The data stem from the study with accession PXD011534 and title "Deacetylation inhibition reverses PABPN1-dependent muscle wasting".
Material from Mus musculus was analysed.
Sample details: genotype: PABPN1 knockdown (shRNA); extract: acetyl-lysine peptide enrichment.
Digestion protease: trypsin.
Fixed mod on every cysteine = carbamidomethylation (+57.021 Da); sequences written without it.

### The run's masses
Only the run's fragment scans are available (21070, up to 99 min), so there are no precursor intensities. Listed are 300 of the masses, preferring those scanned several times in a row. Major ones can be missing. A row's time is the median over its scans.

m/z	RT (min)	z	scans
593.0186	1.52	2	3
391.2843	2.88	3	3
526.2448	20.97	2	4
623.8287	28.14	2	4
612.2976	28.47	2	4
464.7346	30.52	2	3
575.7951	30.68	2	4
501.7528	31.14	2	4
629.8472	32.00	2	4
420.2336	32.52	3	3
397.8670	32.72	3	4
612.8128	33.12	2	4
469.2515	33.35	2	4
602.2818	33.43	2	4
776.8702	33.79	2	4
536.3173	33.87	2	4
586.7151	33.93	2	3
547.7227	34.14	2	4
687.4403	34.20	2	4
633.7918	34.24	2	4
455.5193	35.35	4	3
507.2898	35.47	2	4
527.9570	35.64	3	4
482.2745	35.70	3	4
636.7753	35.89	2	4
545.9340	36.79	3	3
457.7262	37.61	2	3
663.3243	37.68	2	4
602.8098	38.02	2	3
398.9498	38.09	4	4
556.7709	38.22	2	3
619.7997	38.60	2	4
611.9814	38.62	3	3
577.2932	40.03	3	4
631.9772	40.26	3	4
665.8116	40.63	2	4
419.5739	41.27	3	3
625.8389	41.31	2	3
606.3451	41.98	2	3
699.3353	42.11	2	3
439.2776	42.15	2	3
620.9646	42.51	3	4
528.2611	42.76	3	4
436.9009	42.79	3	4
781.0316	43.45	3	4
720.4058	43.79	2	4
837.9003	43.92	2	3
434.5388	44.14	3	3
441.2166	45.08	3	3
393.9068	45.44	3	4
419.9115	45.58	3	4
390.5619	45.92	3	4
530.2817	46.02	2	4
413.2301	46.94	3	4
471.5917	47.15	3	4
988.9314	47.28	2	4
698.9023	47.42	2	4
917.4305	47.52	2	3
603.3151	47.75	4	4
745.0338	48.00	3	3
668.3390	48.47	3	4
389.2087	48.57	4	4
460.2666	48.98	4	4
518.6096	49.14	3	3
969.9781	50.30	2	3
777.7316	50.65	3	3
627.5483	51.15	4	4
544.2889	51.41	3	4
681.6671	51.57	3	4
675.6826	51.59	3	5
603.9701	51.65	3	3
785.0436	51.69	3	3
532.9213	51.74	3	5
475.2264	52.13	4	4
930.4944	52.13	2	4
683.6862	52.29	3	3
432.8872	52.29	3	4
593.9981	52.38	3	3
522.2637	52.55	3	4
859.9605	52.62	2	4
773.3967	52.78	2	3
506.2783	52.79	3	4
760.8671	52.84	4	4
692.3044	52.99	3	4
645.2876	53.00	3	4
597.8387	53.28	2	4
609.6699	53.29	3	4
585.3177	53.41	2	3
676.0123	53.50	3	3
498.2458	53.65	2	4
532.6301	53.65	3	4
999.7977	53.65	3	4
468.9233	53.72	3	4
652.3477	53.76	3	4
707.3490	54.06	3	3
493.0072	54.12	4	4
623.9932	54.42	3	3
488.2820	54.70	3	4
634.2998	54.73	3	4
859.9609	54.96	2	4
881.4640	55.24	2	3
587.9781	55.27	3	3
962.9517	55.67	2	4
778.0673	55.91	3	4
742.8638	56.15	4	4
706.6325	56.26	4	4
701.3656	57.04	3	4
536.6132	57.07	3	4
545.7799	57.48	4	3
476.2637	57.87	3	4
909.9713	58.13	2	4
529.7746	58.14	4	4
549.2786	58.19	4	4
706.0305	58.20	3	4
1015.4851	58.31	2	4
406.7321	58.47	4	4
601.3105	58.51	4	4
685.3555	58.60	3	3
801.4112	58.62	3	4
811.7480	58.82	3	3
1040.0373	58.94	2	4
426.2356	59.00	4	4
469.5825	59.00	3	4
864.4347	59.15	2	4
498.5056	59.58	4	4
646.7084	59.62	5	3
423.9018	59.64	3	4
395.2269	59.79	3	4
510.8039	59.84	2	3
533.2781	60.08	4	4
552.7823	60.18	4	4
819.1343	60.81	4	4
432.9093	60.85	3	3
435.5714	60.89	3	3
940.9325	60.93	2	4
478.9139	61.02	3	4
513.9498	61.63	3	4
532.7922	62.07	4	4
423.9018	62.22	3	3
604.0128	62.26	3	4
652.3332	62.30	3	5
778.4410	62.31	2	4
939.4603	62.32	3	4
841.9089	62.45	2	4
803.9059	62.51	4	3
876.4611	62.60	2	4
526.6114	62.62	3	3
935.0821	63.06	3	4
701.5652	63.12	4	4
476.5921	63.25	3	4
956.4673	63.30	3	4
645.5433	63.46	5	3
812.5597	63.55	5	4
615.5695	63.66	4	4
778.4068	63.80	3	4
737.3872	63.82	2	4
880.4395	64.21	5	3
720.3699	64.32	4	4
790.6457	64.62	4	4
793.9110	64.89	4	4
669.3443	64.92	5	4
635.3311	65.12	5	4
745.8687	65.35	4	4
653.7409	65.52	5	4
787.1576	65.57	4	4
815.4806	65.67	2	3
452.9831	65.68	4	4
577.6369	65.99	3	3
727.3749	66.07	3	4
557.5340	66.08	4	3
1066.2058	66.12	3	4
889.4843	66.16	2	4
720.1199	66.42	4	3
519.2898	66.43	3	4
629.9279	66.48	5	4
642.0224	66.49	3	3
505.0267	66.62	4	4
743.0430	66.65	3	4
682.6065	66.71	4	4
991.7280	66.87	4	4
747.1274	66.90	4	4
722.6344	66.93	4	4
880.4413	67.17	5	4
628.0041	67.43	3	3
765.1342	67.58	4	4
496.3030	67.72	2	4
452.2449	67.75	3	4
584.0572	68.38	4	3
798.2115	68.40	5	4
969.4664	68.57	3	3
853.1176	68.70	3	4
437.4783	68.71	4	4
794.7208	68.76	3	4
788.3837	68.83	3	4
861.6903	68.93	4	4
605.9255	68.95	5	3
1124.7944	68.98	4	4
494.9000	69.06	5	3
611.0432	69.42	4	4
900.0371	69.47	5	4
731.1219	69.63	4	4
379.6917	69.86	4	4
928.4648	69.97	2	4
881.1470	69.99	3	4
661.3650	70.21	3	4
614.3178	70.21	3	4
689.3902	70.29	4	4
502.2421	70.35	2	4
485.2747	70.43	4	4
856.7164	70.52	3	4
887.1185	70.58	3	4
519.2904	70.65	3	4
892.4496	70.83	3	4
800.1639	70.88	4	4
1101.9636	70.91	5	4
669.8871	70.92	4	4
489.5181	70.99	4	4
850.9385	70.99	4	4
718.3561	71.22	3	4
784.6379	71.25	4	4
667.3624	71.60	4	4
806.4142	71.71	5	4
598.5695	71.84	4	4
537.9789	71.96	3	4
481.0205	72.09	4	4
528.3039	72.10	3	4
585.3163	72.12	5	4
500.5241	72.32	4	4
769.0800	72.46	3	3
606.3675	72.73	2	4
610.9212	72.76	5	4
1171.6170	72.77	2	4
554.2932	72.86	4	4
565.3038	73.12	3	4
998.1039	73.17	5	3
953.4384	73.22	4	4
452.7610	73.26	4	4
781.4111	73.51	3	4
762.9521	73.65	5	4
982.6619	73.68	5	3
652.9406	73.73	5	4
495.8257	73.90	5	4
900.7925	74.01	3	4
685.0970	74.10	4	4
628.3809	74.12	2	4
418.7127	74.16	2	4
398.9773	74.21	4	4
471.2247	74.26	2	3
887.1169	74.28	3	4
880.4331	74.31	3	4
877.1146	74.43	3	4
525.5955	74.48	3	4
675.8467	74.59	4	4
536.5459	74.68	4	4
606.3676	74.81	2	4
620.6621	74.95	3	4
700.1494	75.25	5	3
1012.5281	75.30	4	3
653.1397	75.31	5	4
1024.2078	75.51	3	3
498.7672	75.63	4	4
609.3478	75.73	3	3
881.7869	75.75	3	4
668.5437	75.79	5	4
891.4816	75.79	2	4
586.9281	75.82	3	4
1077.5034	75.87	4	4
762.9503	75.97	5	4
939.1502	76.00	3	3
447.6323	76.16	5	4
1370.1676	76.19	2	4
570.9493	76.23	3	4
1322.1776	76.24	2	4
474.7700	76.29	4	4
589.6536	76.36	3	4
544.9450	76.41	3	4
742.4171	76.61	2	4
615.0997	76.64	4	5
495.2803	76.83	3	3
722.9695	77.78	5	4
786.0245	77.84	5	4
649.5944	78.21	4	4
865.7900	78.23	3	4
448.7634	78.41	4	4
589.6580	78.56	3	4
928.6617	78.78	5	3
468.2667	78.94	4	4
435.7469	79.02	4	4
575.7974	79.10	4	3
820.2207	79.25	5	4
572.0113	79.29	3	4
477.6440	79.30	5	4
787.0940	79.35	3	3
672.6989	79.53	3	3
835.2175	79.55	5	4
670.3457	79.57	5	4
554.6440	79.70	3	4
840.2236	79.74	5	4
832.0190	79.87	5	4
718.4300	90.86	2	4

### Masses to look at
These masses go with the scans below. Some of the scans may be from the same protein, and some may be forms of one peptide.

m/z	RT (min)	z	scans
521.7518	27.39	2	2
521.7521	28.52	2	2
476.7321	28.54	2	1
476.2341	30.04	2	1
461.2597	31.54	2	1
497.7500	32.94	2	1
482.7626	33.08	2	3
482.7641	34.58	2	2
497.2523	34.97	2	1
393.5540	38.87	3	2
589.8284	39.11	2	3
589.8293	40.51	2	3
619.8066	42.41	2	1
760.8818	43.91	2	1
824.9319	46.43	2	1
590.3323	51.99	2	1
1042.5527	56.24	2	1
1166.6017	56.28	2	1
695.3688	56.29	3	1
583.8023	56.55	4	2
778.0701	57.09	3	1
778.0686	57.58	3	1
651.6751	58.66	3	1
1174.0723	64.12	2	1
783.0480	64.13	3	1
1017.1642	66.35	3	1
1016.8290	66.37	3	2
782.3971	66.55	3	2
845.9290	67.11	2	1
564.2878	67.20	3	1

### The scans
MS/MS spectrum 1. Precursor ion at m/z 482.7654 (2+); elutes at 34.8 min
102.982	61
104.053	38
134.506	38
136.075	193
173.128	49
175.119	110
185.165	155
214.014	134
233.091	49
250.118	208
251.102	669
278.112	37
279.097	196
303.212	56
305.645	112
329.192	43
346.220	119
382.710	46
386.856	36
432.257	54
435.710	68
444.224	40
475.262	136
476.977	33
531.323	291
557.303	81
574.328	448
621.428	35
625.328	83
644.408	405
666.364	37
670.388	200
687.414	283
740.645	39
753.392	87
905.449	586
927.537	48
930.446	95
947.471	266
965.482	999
Sequence: NYIVEK(carb)R
Confidence: 90%
Competing matches: none in contention
Source protein: Titin (Ttn, A2ASS6)
Fragment assignments: 136.075 imm. Y; 175.119 y1; 250.118 a2; 278.112 b2; 329.192 y2-NH3; 346.220 y2; 475.262 y3; 557.303 y4-NH3; 574.328 y4; 670.388 y5-NH3; 687.414 y5

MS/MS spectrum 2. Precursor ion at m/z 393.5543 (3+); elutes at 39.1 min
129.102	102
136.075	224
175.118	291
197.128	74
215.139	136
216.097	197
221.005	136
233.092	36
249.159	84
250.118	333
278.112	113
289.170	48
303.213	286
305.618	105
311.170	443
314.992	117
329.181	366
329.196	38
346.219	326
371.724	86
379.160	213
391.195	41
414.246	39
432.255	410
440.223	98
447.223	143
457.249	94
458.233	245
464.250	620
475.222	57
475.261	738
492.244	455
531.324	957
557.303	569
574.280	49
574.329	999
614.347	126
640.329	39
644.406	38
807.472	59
Against scan 1, the neutral mass is about 214.12 Da heavier. Shared peaks include that scan's y1, y2, y3 and y4. Moved by the same mass: that scan's b2 to 492.244 (b4 here).
Sequence: ITNYIVEK(carb)R
Confidence: 90%
Competing matches: none in contention
Source protein: Titin (Ttn, A2ASS6)
Fragment assignments: 136.075 imm. Y; 175.118 y1; 197.128 b2-H2O; 215.139 b2; 216.097 int(TN); 250.118 int(NY-CO); 278.112 int(NY); 311.170 b3-H2O; 329.181 b3; 329.196 y2-NH3; 346.219 y2; 379.160 int(TNY); 391.195 int(NYI); 457.249 y3-H2O; 458.233 y3-NH3; 464.250 a4; 475.222 b4-NH3; 475.261 y3; 492.244 b4; 557.303 y4-NH3; 574.329 y4

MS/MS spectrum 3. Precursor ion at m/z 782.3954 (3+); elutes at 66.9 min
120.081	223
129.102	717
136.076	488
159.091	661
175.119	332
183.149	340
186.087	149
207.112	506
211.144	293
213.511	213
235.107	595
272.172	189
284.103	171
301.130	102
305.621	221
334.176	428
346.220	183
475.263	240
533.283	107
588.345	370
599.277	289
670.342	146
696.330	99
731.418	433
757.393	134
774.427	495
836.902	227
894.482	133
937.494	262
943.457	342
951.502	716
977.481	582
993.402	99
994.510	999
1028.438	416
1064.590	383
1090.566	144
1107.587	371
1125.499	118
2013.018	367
Sequence: WNEPK(ac)DNGSPILGYWLEKR selected as M+1
Confidence: 85%
Competing matches: something else, probability 15%
Source protein: Titin (Ttn, A2ASS6)
Fragment assignments: 136.076 imm. Y; 159.091 imm. W; 175.119 y1; 284.103 b2-NH3; 301.130 b2; 334.176 int(LGY); 731.418 y5; 894.482 y6; 951.502 y7; 1064.590 y8

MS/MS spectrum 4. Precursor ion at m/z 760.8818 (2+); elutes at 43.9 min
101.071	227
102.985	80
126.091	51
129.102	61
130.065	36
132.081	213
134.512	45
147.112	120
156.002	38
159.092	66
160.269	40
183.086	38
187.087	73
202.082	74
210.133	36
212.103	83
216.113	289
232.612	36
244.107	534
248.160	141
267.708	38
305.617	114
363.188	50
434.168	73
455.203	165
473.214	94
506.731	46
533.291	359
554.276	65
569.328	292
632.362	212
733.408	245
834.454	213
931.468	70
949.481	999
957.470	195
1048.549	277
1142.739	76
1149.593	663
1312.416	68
Sequence: GWQTVDTTVK(ac)DTK
Confidence: 99%
Competing matches: none in contention
Source protein: Titin (Ttn, A2ASS6)
Fragment assignments: 101.071 imm. Q; 126.091 imm. K(ac)-NH3; 129.102 y1-H2O; 147.112 y1; 159.092 imm. W; 216.113 a2; 244.107 b2; 248.160 y2; 363.188 y3; 455.203 b4-H2O; 473.214 b4; 533.291 y4; 554.276 b5-H2O; 632.362 y5; 733.408 y6; 834.454 y7; 931.468 y8-H2O; 949.481 y8; 1048.549 y9; 1149.593 y10

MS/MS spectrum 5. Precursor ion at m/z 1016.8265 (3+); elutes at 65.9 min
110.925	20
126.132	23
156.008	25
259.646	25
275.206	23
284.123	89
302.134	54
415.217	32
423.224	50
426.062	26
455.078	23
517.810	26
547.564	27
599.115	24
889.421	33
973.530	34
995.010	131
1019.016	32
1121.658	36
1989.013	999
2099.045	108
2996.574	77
Sequence: DSVLCK(ac)WEPPLDDGGSEIINYTLEKK
Confidence: 60%
Competing matches: something else, probability 40%
Source protein: Titin (Ttn, A2ASS6), if the peptide is right
Fragment assignments: 275.206 y2; 284.123 b3-H2O; 302.134 b3; 415.217 b4; 423.224 int(PPLD); 995.010 y18(2+); 1121.658 y9; 1989.013 y18

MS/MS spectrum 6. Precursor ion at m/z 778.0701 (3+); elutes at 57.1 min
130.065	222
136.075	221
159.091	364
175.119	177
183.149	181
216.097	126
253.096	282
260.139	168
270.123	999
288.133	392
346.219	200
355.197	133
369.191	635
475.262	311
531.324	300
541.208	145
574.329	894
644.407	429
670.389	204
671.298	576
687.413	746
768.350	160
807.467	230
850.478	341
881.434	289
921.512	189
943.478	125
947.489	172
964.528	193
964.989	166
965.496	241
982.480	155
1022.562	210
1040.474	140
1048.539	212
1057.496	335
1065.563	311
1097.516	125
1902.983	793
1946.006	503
Compared with scan 2, this peptide measures about 1153.55 Da heavier. The peaks in common include scan 2's y1, y2, y3 and y4.
Sequence: WTVPEKDGGSPITNYIVEK(carb)R
Confidence: 90%
Competing matches: none in contention
Source protein: Titin (Ttn, A2ASS6)
Fragment assignments: 136.075 imm. Y; 159.091 imm. W; 175.119 y1; 216.097 int(TN); 260.139 a2; 270.123 b2-H2O; 288.133 b2; 346.219 y2; 355.197 int(PEK); 369.191 b3-H2O; 475.262 y3; 574.329 y4; 670.389 y5-NH3; 687.413 y5; 850.478 y6; 947.489 y7-NH3; 964.528 y7; 964.989 y17-NH3(2+); 965.496 y17-NH3(2+) iso1; 1040.474 b10-NH3; 1048.539 y8-NH3; 1057.496 b10; 1065.563 y8; 1946.006 y17

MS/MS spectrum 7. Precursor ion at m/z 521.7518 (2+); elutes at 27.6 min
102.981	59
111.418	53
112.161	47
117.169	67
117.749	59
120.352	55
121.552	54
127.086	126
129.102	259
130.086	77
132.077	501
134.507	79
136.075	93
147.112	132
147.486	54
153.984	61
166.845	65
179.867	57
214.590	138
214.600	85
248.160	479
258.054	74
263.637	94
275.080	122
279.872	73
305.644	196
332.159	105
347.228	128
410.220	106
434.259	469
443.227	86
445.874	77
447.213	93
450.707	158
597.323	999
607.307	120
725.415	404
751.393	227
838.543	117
Sequence: NCK(ac)YSVTK selected as M+1
Confidence: 90%
Competing matches: none in contention
Source protein: Titin (Ttn, A2ASS6)
Fragment assignments: 129.102 y1-H2O; 130.086 y1-NH3; 136.075 imm. Y; 147.112 y1; 248.160 y2; 258.054 b2-NH3; 275.080 b2; 347.228 y3; 434.259 y4; 597.323 y5

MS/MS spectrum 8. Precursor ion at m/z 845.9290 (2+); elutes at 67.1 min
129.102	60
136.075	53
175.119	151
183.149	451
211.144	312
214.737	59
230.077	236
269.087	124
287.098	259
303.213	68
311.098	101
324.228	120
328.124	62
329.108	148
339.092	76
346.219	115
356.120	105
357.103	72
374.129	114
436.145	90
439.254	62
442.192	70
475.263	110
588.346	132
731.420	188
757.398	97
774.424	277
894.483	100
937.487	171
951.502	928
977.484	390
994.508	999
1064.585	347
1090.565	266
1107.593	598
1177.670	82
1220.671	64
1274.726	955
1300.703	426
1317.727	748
Sequence: DNGSPILGYWLEK(carb)R
Confidence: 90%
Competing matches: none in contention
Source protein: Titin (Ttn, A2ASS6)
Fragment assignments: 136.075 imm. Y; 175.119 y1; 183.149 int(PI-CO); 211.144 int(PI); 230.077 b2; 269.087 b3-H2O; 287.098 b3; 324.228 int(PIL); 346.219 y2; 356.120 b4-H2O; 357.103 b4-NH3; 374.129 b4; 475.263 y3; 588.346 y4; 757.398 y5-NH3; 774.424 y5; 937.487 y6; 977.484 y7-NH3; 994.508 y7; 1090.565 y8-NH3; 1107.593 y8; 1220.671 y9; 1300.703 y10-NH3; 1317.727 y10

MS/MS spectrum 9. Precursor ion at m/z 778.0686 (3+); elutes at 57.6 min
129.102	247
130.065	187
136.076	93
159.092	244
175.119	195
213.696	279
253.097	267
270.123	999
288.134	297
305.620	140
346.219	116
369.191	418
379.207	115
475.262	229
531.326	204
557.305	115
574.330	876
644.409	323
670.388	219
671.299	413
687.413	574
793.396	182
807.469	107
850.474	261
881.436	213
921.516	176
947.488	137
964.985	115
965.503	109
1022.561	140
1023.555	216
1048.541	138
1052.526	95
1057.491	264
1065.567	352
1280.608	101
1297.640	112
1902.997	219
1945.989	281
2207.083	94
The same precursor as scan 6 and at about the same time. Shared peaks include scan 6's y1, y2, y3, y4, y5, y6, y8 and y17.
Sequence: WTVPEKDGGSPITNYIVEK(carb)R
Confidence: 90%
Competing matches: none in contention
Source protein: Titin (Ttn, A2ASS6)
Fragment assignments: 136.076 imm. Y; 159.092 imm. W; 175.119 y1; 270.123 b2-H2O; 288.134 b2; 346.219 y2; 369.191 b3-H2O; 475.262 y3; 557.305 y4-NH3; 574.330 y4; 670.388 y5-NH3; 687.413 y5; 850.474 y6; 947.488 y7-NH3; 964.985 y17-NH3(2+); 1048.541 y8-NH3; 1057.491 b10; 1065.567 y8; 1945.989 y17

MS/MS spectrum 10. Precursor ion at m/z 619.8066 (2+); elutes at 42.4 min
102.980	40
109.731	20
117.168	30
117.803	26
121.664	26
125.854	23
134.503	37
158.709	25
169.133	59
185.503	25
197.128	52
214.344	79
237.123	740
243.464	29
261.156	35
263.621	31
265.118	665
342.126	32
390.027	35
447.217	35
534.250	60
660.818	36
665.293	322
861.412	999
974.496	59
Sequence: TYIPVMSGENK
Confidence: 99%
Competing matches: none in contention
Source protein: Titin (Ttn, A2ASS6)
Fragment assignments: 169.133 int(PV-CO); 197.128 int(PV); 237.123 a2; 261.156 y2; 265.118 b2; 447.217 y4; 534.250 y5; 665.293 y6; 861.412 y8; 974.496 y9

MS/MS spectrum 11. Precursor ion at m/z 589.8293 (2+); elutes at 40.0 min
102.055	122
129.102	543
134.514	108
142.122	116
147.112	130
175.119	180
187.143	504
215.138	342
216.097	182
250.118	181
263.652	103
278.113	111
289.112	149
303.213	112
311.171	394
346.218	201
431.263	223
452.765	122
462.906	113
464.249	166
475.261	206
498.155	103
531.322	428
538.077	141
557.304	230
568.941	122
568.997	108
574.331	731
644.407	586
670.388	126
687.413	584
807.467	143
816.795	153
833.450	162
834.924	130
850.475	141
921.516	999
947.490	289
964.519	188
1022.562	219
The same neutral mass as scan 2, at another charge. The peaks in common include that scan's b2, y1, y2, y3 and y4.
Sequence: ITNYIVEK(carb)R
Confidence: 90%
Competing matches: none in contention
Source protein: Titin (Ttn, A2ASS6)
Fragment assignments: 102.055 imm. E; 175.119 y1; 187.143 a2; 215.138 b2; 216.097 int(TN); 250.118 int(NY-CO); 278.113 int(NY); 311.171 b3-H2O; 346.218 y2; 475.261 y3; 557.304 y4-NH3; 574.331 y4; 670.388 y5-NH3; 687.413 y5; 850.475 y6; 947.490 y7-NH3; 964.519 y7

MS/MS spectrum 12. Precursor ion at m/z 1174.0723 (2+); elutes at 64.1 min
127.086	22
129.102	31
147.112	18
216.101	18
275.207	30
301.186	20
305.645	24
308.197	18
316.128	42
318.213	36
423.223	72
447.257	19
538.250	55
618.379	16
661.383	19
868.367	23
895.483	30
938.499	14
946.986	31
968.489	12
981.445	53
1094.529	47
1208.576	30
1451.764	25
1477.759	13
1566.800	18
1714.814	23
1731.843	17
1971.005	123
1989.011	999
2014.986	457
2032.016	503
Sequence: unknown

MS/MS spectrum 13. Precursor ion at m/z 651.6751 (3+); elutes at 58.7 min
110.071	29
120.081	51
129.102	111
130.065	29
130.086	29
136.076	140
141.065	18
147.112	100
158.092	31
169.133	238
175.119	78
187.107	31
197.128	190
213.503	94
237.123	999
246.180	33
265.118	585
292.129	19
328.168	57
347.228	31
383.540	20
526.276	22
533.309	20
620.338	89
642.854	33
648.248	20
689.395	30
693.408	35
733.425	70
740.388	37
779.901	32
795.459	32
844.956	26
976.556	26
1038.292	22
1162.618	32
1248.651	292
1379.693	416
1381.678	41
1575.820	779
Compared with scan 10, the neutral mass is about 714.40 Da heavier. The peaks in common include that scan's b2. Shifted by that mass: scan 10's y5 to 1248.651 (y11 here), y6 to 1379.693 (y12 here), y8 to 1575.820 (y14 here).
Sequence: TYIPVMSGENKLSWTVK
Confidence: 99%
Competing matches: none in contention
Source protein: Titin (Ttn, A2ASS6)
Fragment assignments: 129.102 y1-H2O; 130.086 y1-NH3; 136.076 imm. Y; 147.112 y1; 169.133 int(PV-CO); 197.128 int(PV); 237.123 a2; 246.180 y2; 265.118 b2; 328.168 int(PVM); 347.228 y3; 533.309 y4; 620.338 y5; 733.425 y6; 779.901 y14-NH3(2+); 844.956 y15(2+); 1248.651 y11; 1379.693 y12; 1575.820 y14

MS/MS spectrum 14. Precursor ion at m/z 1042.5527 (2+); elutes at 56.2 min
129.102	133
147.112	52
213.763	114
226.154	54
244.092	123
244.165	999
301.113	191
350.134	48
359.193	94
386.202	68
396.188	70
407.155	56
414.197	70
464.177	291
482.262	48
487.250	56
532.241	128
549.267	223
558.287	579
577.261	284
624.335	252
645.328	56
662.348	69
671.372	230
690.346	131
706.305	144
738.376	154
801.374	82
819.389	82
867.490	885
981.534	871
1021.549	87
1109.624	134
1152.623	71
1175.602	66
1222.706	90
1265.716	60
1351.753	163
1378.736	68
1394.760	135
Sequence: IGGGEYIELK(carb)NPVIAQDPK
Confidence: 90%
Competing matches: none in contention
Source protein: Titin (Ttn, A2ASS6)
Fragment assignments: 129.102 y1-H2O; 147.112 y1; 226.154 y2-H2O; 244.092 int(QD); 244.165 y2; 301.113 int(GGGE); 350.134 int(GEY); 359.193 y3; 386.202 a5; 396.188 b5-H2O; 407.155 int(GGEY); 414.197 b5; 482.262 y9-H2O(2+); 487.250 y4; 549.267 a6; 558.287 y5; 577.261 b6; 624.335 int(PVIAQD); 662.348 a7; 671.372 y6; 690.346 b7; 801.374 b8-H2O; 819.389 b8; 867.490 y8; 981.534 y9; 1265.716 y11; 1394.760 y12

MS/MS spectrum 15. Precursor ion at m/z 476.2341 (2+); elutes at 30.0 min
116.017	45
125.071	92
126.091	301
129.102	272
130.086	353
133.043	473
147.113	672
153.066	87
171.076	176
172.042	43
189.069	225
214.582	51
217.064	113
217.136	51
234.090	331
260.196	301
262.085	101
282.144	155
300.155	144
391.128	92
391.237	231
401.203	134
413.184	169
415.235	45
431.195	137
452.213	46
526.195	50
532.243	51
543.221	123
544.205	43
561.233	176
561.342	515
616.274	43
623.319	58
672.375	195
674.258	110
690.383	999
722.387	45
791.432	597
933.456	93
Sequence: CTEK(ac)MIK
Confidence: 99%
Competing matches: none in contention
Source protein: Titin (Ttn, A2ASS6)
Fragment assignments: 126.091 imm. K(ac)-NH3; 129.102 y1-H2O; 130.086 y1-NH3; 133.043 a1; 147.113 y1; 234.090 a2; 260.196 y2; 262.085 b2; 282.144 int(EK(ac)-H2O); 300.155 int(EK(ac)); 391.128 b3; 391.237 y3; 401.203 int(TEK(ac)); 413.184 int(EK(ac)M-H2O); 415.235 int(K(ac)MI); 431.195 int(EK(ac)M); 532.243 int(TEK(ac)M); 543.221 b4-H2O; 544.205 b4-NH3; 561.233 b4; 561.342 y4; 672.375 y5-H2O; 674.258 b5-H2O; 690.383 y5; 791.432 y6

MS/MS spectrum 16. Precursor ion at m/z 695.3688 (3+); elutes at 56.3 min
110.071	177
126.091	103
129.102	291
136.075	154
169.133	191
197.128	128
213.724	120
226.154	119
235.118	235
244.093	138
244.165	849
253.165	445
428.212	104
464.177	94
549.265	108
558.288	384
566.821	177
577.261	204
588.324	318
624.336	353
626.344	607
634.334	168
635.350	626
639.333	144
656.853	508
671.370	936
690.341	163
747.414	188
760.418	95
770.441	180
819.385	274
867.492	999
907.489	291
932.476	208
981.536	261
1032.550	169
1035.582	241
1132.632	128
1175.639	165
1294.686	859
Sequence: IGGGEYIELK(ac)NPVIAQDPK selected as M+1
Confidence: 98%
Competing matches: none in contention
Source protein: Titin (Ttn, A2ASS6)
Fragment assignments: 126.091 imm. K(ac)-NH3; 129.102 y1-H2O; 136.075 imm. Y; 226.154 y2-H2O; 244.093 int(GGE); 244.165 y2; 428.212 int(IAQD); 549.265 a6; 558.288 y5; 577.261 b6; 624.336 int(PVIAQD); 671.370 y6; 690.341 b7; 770.441 y7; 819.385 b8; 867.492 y8; 932.476 b9; 981.536 y9

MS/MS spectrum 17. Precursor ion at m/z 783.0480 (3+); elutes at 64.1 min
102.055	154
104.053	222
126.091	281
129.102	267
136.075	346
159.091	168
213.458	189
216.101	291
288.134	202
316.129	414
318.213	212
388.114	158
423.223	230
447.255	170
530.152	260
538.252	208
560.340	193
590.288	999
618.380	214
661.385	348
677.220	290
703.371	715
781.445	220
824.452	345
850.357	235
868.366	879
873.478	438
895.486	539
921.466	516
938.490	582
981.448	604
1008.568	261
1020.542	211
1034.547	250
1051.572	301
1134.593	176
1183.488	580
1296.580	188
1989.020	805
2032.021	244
Sequence: WEPPLDDGGSEIINYTLEK(carb)K
Confidence: 40%
Competing matches: something else, probability 60%
Source protein: Titin (Ttn, A2ASS6), if the peptide is right
Fragment assignments: 102.055 imm. E; 129.102 y1-H2O; 136.075 imm. Y; 159.091 imm. W; 288.134 a2; 316.129 b2; 318.213 y2; 423.223 int(PPLD); 447.255 y3; 538.252 int(PPLDD); 560.340 y4; 661.385 y5; 824.452 y6; 921.466 y7-NH3; 938.490 y7; 1034.547 y8-NH3; 1051.572 y8; 1183.488 b11; 1296.580 b12; 2032.021 y18

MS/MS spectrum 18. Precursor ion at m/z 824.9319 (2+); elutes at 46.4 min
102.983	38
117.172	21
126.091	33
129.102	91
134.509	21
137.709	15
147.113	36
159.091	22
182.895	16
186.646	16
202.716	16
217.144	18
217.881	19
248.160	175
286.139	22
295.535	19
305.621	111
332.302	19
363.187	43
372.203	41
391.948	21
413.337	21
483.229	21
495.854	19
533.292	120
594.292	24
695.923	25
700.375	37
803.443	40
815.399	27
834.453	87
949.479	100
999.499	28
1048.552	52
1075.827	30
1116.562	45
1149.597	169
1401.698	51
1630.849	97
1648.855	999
Relative to scan 4, this peptide measures about 128.10 Da heavier. Recurring here: scan 4's y1, y2, y3, y4, y7, y8, y9 and y10. Shifted by that mass: that scan's b2 to 372.203 (b3 here).
Sequence: KGWQTVDTTVK(ac)DTK
Confidence: 99%
Competing matches: none in contention
Source protein: Titin (Ttn, A2ASS6)
Fragment assignments: 126.091 imm. K(ac)-NH3; 129.102 y1-H2O; 147.113 y1; 159.091 imm. W; 248.160 y2; 363.187 y3; 372.203 b3; 483.229 b4-NH3; 533.292 y4; 700.375 b6; 815.399 b7; 834.453 y7; 949.479 y8; 999.499 b9-H2O; 1048.552 y9; 1116.562 b10; 1149.597 y10; 1401.698 b12; 1648.855 parent

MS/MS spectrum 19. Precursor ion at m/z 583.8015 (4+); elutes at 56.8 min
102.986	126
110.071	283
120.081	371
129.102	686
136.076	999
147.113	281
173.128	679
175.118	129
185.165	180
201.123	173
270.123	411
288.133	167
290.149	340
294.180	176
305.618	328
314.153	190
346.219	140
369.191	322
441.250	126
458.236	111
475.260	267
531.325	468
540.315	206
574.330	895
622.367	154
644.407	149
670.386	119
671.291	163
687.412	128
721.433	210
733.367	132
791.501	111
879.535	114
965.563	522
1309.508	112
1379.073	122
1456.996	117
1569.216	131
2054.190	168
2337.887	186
Sequence: WTVPEKDGGSPITNYIVEK(carb)R
Confidence: 40%
Competing matches: something else, probability 60%
Source protein: Titin (Ttn, A2ASS6), if the peptide is right
Fragment assignments: 136.076 imm. Y; 175.118 y1; 270.123 b2-H2O; 288.133 b2; 346.219 y2; 369.191 b3-H2O; 458.236 y3-NH3; 475.260 y3; 574.330 y4; 670.386 y5-NH3; 687.412 y5

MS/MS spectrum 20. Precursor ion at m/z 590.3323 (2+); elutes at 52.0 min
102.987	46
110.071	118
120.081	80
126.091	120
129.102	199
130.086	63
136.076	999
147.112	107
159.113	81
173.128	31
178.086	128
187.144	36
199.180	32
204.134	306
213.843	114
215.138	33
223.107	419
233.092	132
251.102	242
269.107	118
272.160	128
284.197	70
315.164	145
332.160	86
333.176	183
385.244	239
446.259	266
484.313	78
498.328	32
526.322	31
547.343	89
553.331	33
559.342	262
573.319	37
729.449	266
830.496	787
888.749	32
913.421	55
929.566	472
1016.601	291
Sequence: YSVTK(ac)LIEGK
Confidence: 99%
Competing matches: none in contention
Source protein: Titin (Ttn, A2ASS6)
Fragment assignments: 126.091 imm. K(ac)-NH3; 129.102 y1-H2O; 130.086 y1-NH3; 136.076 imm. Y; 147.112 y1; 204.134 y2; 223.107 a2; 233.092 b2-H2O; 251.102 b2; 272.160 int(TK(ac)); 284.197 int(K(ac)L); 315.164 y3-H2O; 332.160 b3-H2O; 333.176 y3; 385.244 int(TK(ac)L); 446.259 y4; 484.313 int(VTK(ac)L); 498.328 int(TK(ac)LI); 526.322 int(K(ac)LIE); 559.342 y5; 729.449 y6; 830.496 y7; 929.566 y8; 1016.601 y9

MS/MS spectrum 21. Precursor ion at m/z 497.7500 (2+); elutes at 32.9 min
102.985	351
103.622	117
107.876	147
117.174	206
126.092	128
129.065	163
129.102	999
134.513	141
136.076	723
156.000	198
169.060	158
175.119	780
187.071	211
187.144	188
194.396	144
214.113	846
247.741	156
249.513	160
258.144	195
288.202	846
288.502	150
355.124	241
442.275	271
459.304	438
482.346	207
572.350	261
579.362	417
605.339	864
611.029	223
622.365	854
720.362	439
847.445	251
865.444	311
Sequence: EGADYK(carb)LR
Confidence: 90%
Competing matches: none in contention
Source protein: Titin (Ttn, A2ASS6)
Fragment assignments: 129.065 int(GA); 136.076 imm. Y; 169.060 b2-H2O; 175.119 y1; 187.071 b2; 288.202 y2; 355.124 b4-H2O; 442.275 y3-NH3; 459.304 y3; 605.339 y4-NH3; 622.365 y4; 720.362 y5-NH3; 847.445 y7-H2O; 865.444 y7

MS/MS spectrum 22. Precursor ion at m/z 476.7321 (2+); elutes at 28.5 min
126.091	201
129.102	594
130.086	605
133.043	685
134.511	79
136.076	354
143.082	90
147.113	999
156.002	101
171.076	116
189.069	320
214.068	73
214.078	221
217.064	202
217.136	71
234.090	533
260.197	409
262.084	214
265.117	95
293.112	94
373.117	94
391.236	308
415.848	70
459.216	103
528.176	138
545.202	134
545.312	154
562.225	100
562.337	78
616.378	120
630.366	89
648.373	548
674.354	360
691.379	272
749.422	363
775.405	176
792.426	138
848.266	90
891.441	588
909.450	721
Relative to scan 15, this peptide measures about 1.00 Da heavier. Recurring here: that scan's b2, y1, y2 and y3. Shifted by that mass: that scan's b4 to 562.225, y4 to 562.337, y5 to 691.379, y6 to 792.426.
Sequence: CTEK(carb)MIK
Confidence: 90%
Competing matches: none in contention
Source protein: Titin (Ttn, A2ASS6)
Fragment assignments: 129.102 y1-H2O; 130.086 y1-NH3; 133.043 a1; 147.113 y1; 234.090 a2; 260.197 y2; 262.084 b2; 373.117 b3-H2O; 391.236 y3; 545.202 b4-NH3; 545.312 y4-NH3; 562.225 b4; 562.337 y4; 674.354 y5-NH3; 691.379 y5; 775.405 y6-NH3; 792.426 y6

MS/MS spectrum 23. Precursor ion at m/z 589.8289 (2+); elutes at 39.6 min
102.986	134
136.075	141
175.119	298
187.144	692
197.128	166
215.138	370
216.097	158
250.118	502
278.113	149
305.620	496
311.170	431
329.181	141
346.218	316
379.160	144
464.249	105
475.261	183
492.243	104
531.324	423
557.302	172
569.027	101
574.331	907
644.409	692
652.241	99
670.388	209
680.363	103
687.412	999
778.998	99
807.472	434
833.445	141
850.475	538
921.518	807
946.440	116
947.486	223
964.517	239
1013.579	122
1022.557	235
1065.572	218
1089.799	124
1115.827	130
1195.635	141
The same precursor as scan 11 and at about the same time. The peaks in common include scan 11's b2, y1, y2, y3, y4, y5, y6 and y7.
Sequence: ITNYIVEK(carb)R
Confidence: 90%
Competing matches: none in contention
Source protein: Titin (Ttn, A2ASS6)
Fragment assignments: 136.075 imm. Y; 175.119 y1; 187.144 a2; 197.128 b2-H2O; 215.138 b2; 216.097 int(TN); 250.118 int(NY-CO); 278.113 int(NY); 311.170 b3-H2O; 329.181 b3; 346.218 y2; 379.160 int(TNY); 464.249 a4; 475.261 y3; 492.243 b4; 557.302 y4-NH3; 574.331 y4; 670.388 y5-NH3; 687.412 y5; 833.445 b7; 850.475 y6; 947.486 y7-NH3; 964.517 y7; 1065.572 y8

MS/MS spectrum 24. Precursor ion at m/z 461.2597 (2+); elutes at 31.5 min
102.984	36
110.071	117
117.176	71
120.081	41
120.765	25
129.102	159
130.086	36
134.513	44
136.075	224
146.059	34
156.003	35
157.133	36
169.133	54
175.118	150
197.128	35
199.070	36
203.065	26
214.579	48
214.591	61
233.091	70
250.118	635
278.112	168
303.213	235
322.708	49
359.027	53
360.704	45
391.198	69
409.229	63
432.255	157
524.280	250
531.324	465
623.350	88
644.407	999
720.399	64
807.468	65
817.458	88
Compared with scan 1, this peptide measures about 43.01 Da lighter. Shared peaks include scan 1's b2 and y1. Shifted by that mass: scan 1's y2 to 303.213, y3 to 432.255, y4 to 531.324, y5 to 644.407.
Sequence: NYIVEKR
Confidence: 99%
Competing matches: none in contention
Source protein: Titin (Ttn, A2ASS6)
Fragment assignments: 136.075 imm. Y; 175.118 y1; 250.118 a2; 278.112 b2; 303.213 y2; 322.708 y5(2+); 391.198 b3; 432.255 y3; 531.324 y4; 644.407 y5; 807.468 y6

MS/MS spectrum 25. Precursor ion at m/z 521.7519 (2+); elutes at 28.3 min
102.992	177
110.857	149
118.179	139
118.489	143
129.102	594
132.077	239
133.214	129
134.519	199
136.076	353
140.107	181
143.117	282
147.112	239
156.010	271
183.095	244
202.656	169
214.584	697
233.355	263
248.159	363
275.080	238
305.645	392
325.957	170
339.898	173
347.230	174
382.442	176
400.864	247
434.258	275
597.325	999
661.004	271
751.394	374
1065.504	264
Sequence: NCK(ac)YSVTK selected as M+1
Confidence: 99%
Competing matches: none in contention
Source protein: Titin (Ttn, A2ASS6)
Fragment assignments: 129.102 y1-H2O; 136.076 imm. Y; 143.117 imm. K(ac); 147.112 y1; 248.159 y2; 275.080 b2; 347.230 y3; 434.258 y4; 597.325 y5

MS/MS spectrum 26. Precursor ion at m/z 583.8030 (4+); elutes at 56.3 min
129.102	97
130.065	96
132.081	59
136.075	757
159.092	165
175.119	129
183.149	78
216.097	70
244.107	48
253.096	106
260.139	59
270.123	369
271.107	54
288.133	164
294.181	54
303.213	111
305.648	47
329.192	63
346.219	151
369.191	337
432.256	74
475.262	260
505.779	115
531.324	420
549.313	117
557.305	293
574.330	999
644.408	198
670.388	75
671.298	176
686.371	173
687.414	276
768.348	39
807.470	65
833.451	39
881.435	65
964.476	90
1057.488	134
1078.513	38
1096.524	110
Sequence: WTVPEK(ac)DGGSPITNYIVEKR selected as M+1
Confidence: 85%
Competing matches: something else, probability 15%
Source protein: Titin (Ttn, A2ASS6)
Fragment assignments: 136.075 imm. Y; 159.092 imm. W; 175.119 y1; 216.097 int(TN); 260.139 a2; 270.123 b2-H2O; 288.133 b2; 303.213 y2; 369.191 b3-H2O; 432.256 y3; 531.324 y4; 644.408 y5; 807.470 y6

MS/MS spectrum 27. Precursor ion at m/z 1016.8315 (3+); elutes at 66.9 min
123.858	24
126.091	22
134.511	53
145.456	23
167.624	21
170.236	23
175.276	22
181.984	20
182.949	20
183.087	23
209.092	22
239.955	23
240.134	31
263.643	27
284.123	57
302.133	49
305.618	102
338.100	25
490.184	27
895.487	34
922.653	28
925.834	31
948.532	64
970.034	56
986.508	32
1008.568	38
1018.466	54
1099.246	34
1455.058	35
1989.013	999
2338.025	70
Sequence: DSVLCK(ac)WEPPLDDGGSEIINYTLEKK
Confidence: 60%
Competing matches: something else, probability 40%
Source protein: Titin (Ttn, A2ASS6), if the peptide is right
Fragment assignments: 126.091 imm. K(ac)-NH3; 284.123 b3-H2O; 302.133 b3; 895.487 y7; 986.508 y18-NH3(2+); 1008.568 y8; 1989.013 y18

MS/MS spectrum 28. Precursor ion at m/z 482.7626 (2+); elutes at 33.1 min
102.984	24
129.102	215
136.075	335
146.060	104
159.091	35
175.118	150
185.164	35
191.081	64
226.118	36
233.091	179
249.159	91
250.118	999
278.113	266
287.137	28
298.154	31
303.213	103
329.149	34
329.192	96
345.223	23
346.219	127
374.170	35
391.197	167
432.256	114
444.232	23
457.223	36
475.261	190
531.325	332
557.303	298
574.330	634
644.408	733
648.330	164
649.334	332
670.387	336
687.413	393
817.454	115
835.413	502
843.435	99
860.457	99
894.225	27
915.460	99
Same precursor as scan 1, but 2 min earlier. The peaks in common include scan 1's b2, y1, y2, y3, y4 and y5.
Sequence: NYIVEK(carb)R
Confidence: 90%
Competing matches: none in contention
Source protein: Titin (Ttn, A2ASS6)
Fragment assignments: 136.075 imm. Y; 175.118 y1; 250.118 a2; 278.113 b2; 329.192 y2-NH3; 346.219 y2; 374.170 b3-NH3; 391.197 b3; 475.261 y3; 557.303 y4-NH3; 574.330 y4; 670.387 y5-NH3; 687.413 y5

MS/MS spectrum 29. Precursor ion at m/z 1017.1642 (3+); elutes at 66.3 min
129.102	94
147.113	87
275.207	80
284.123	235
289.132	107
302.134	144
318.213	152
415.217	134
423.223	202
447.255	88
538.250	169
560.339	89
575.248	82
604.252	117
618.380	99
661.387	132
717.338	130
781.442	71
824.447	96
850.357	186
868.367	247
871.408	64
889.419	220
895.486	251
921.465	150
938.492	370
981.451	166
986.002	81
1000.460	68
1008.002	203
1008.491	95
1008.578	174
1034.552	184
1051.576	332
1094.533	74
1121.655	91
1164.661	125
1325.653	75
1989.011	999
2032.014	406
Sequence: DSVLCKWEPPLDDGGSEIINYTLEK(carb)K
Confidence: 90%
Competing matches: none in contention
Source protein: Titin (Ttn, A2ASS6)
Fragment assignments: 129.102 y1-H2O; 147.113 y1; 284.123 b3-H2O; 289.132 int(CK); 302.134 b3; 318.213 y2; 415.217 b4; 423.223 int(PPLD); 447.255 y3; 538.250 int(PPLDD); 560.339 y4; 575.248 b5; 604.252 int(CKWE); 661.387 y5; 824.447 y6; 871.408 b7-H2O; 889.419 b7; 921.465 y7-NH3; 938.492 y7; 1000.460 b8-H2O; 1008.002 y18-NH3(2+); 1034.552 y8-NH3; 1051.576 y8; 1164.661 y9; 1325.653 b11; 2032.014 y18

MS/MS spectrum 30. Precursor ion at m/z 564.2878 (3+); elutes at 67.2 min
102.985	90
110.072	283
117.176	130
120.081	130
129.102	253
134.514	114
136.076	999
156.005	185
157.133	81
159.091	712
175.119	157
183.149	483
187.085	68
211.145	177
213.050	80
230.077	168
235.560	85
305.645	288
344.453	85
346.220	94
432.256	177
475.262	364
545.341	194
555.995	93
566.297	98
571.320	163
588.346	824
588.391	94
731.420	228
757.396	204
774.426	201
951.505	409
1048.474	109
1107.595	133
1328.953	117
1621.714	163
Same neutral mass as scan 8, at another charge and at about the same time. Recurring here: scan 8's b2, y1, y2, y3, y4, y5 and y8.
Sequence: DNGSPILGYWLEK(carb)R
Confidence: 90%
Competing matches: none in contention
Source protein: Titin (Ttn, A2ASS6)
Fragment assignments: 136.076 imm. Y; 159.091 imm. W; 175.119 y1; 183.149 int(PI-CO); 211.145 int(PI); 213.050 b2-NH3; 230.077 b2; 346.220 y2; 475.262 y3; 571.320 y4-NH3; 588.346 y4; 757.396 y5-NH3; 774.426 y5; 1107.595 y8

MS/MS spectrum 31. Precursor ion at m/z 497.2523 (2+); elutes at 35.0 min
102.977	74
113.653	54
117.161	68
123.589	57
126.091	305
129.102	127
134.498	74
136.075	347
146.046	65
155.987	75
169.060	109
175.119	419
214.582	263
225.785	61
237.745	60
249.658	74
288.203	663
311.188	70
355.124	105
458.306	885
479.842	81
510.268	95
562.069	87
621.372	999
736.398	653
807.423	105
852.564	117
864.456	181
Relative to scan 21, this peptide measures about 1.00 Da lighter. The peaks in common include that scan's y1 and y2. Shifted by that mass: that scan's y3 to 458.306, y4 to 621.372, y7 to 864.456.
Sequence: EGADYK(ac)LR
Confidence: 99%
Competing matches: none in contention
Source protein: Titin (Ttn, A2ASS6)
Fragment assignments: 126.091 imm. K(ac)-NH3; 136.075 imm. Y; 169.060 b2-H2O; 175.119 y1; 288.203 y2; 311.188 y4(2+); 355.124 b4-H2O; 458.306 y3; 621.372 y4; 736.398 y5; 864.456 y7

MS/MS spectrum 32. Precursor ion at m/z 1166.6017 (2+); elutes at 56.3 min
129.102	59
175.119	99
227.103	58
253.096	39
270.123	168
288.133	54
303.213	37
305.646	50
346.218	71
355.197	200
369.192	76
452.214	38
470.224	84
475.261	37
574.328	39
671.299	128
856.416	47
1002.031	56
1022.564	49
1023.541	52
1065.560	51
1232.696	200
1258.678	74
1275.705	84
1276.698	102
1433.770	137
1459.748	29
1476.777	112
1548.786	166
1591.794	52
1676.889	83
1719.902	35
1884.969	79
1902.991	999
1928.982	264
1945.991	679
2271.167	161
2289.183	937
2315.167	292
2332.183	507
The same neutral mass as scan 6, in a different charge state. Recurring here: that scan's b2, y1, y2, y3, y4, y8 and y17.
Sequence: WTVPEKDGGSPITNYIVEK(carb)R
Confidence: 75%
Competing matches: something else, probability 25%
Source protein: Titin (Ttn, A2ASS6), if the peptide is right
Fragment assignments: 175.119 y1; 270.123 b2-H2O; 288.133 b2; 346.218 y2; 355.197 int(PEK); 369.192 b3-H2O; 470.224 int(PEKD); 475.261 y3; 574.328 y4; 856.416 b7; 1065.560 y8; 1258.678 y10-NH3; 1275.705 y10; 1276.698 y10 iso1; 1459.748 y13-NH3; 1476.777 y13; 1591.794 y14; 1719.902 y15; 1945.991 y17; 2332.183 parent

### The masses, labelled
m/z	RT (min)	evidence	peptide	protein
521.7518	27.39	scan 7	NCK(ac)YSVTK selected as M+1	Ttn
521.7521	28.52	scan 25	NCK(ac)YSVTK selected as M+1	Ttn
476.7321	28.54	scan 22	CTEK(carb)MIK	Ttn
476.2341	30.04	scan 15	CTEK(ac)MIK	Ttn
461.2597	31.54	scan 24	NYIVEKR	Ttn
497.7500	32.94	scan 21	EGADYK(carb)LR	Ttn
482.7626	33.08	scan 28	NYIVEK(carb)R	Ttn
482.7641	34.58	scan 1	NYIVEK(carb)R	Ttn
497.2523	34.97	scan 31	EGADYK(ac)LR	Ttn
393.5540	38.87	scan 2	ITNYIVEK(carb)R	Ttn
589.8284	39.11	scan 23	ITNYIVEK(carb)R	Ttn
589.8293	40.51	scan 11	ITNYIVEK(carb)R	Ttn
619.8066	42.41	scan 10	TYIPVMSGENK	Ttn
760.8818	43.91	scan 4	GWQTVDTTVK(ac)DTK	Ttn
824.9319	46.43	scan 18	KGWQTVDTTVK(ac)DTK	Ttn
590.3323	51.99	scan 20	YSVTK(ac)LIEGK	Ttn
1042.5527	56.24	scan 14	IGGGEYIELK(carb)NPVIAQDPK	Ttn
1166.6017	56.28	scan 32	WTVPEKDGGSPITNYIVEK(carb)R (uncertain)	Ttn, if the peptide is right
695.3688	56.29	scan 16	IGGGEYIELK(ac)NPVIAQDPK selected as M+1	Ttn
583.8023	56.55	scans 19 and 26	WTVPEK(ac)DGGSPITNYIVEKR selected as M+1	Ttn
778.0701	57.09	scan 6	WTVPEKDGGSPITNYIVEK(carb)R	Ttn
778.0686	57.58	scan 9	WTVPEKDGGSPITNYIVEK(carb)R	Ttn
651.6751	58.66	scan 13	TYIPVMSGENKLSWTVK	Ttn
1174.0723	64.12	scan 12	unassigned	-
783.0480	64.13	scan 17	WEPPLDDGGSEIINYTLEK(carb)K (only a guess)	Ttn, if the peptide is right
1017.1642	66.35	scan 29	DSVLCKWEPPLDDGGSEIINYTLEK(carb)K	Ttn
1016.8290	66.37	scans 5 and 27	DSVLCK(ac)WEPPLDDGGSEIINYTLEKK (uncertain)	Ttn, if the peptide is right
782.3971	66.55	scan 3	WNEPK(ac)DNGSPILGYWLEKR selected as M+1	Ttn
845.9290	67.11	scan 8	DNGSPILGYWLEK(carb)R	Ttn
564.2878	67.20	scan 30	DNGSPILGYWLEK(carb)R	Ttn

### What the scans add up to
- Scans 1, 2, 3, 4, 6, 7, 8, 9, 10, 11, 13, 14, 15, 16, 18, 20, 21, 22, 23, 24, 25, 26, 28, 29, 30 and 31: 15 peptides of Titin (Ttn, A2ASS6). These scans cover residues 15893-15912, 15917-15930, 16314-16330, 16348-16366, 16605-16630, 16648-16660, 16712-16730, 16840-16846 and 16857-16864 of its 35213 residues. Scans 5, 17, 19, 27 and 32 may belong here too.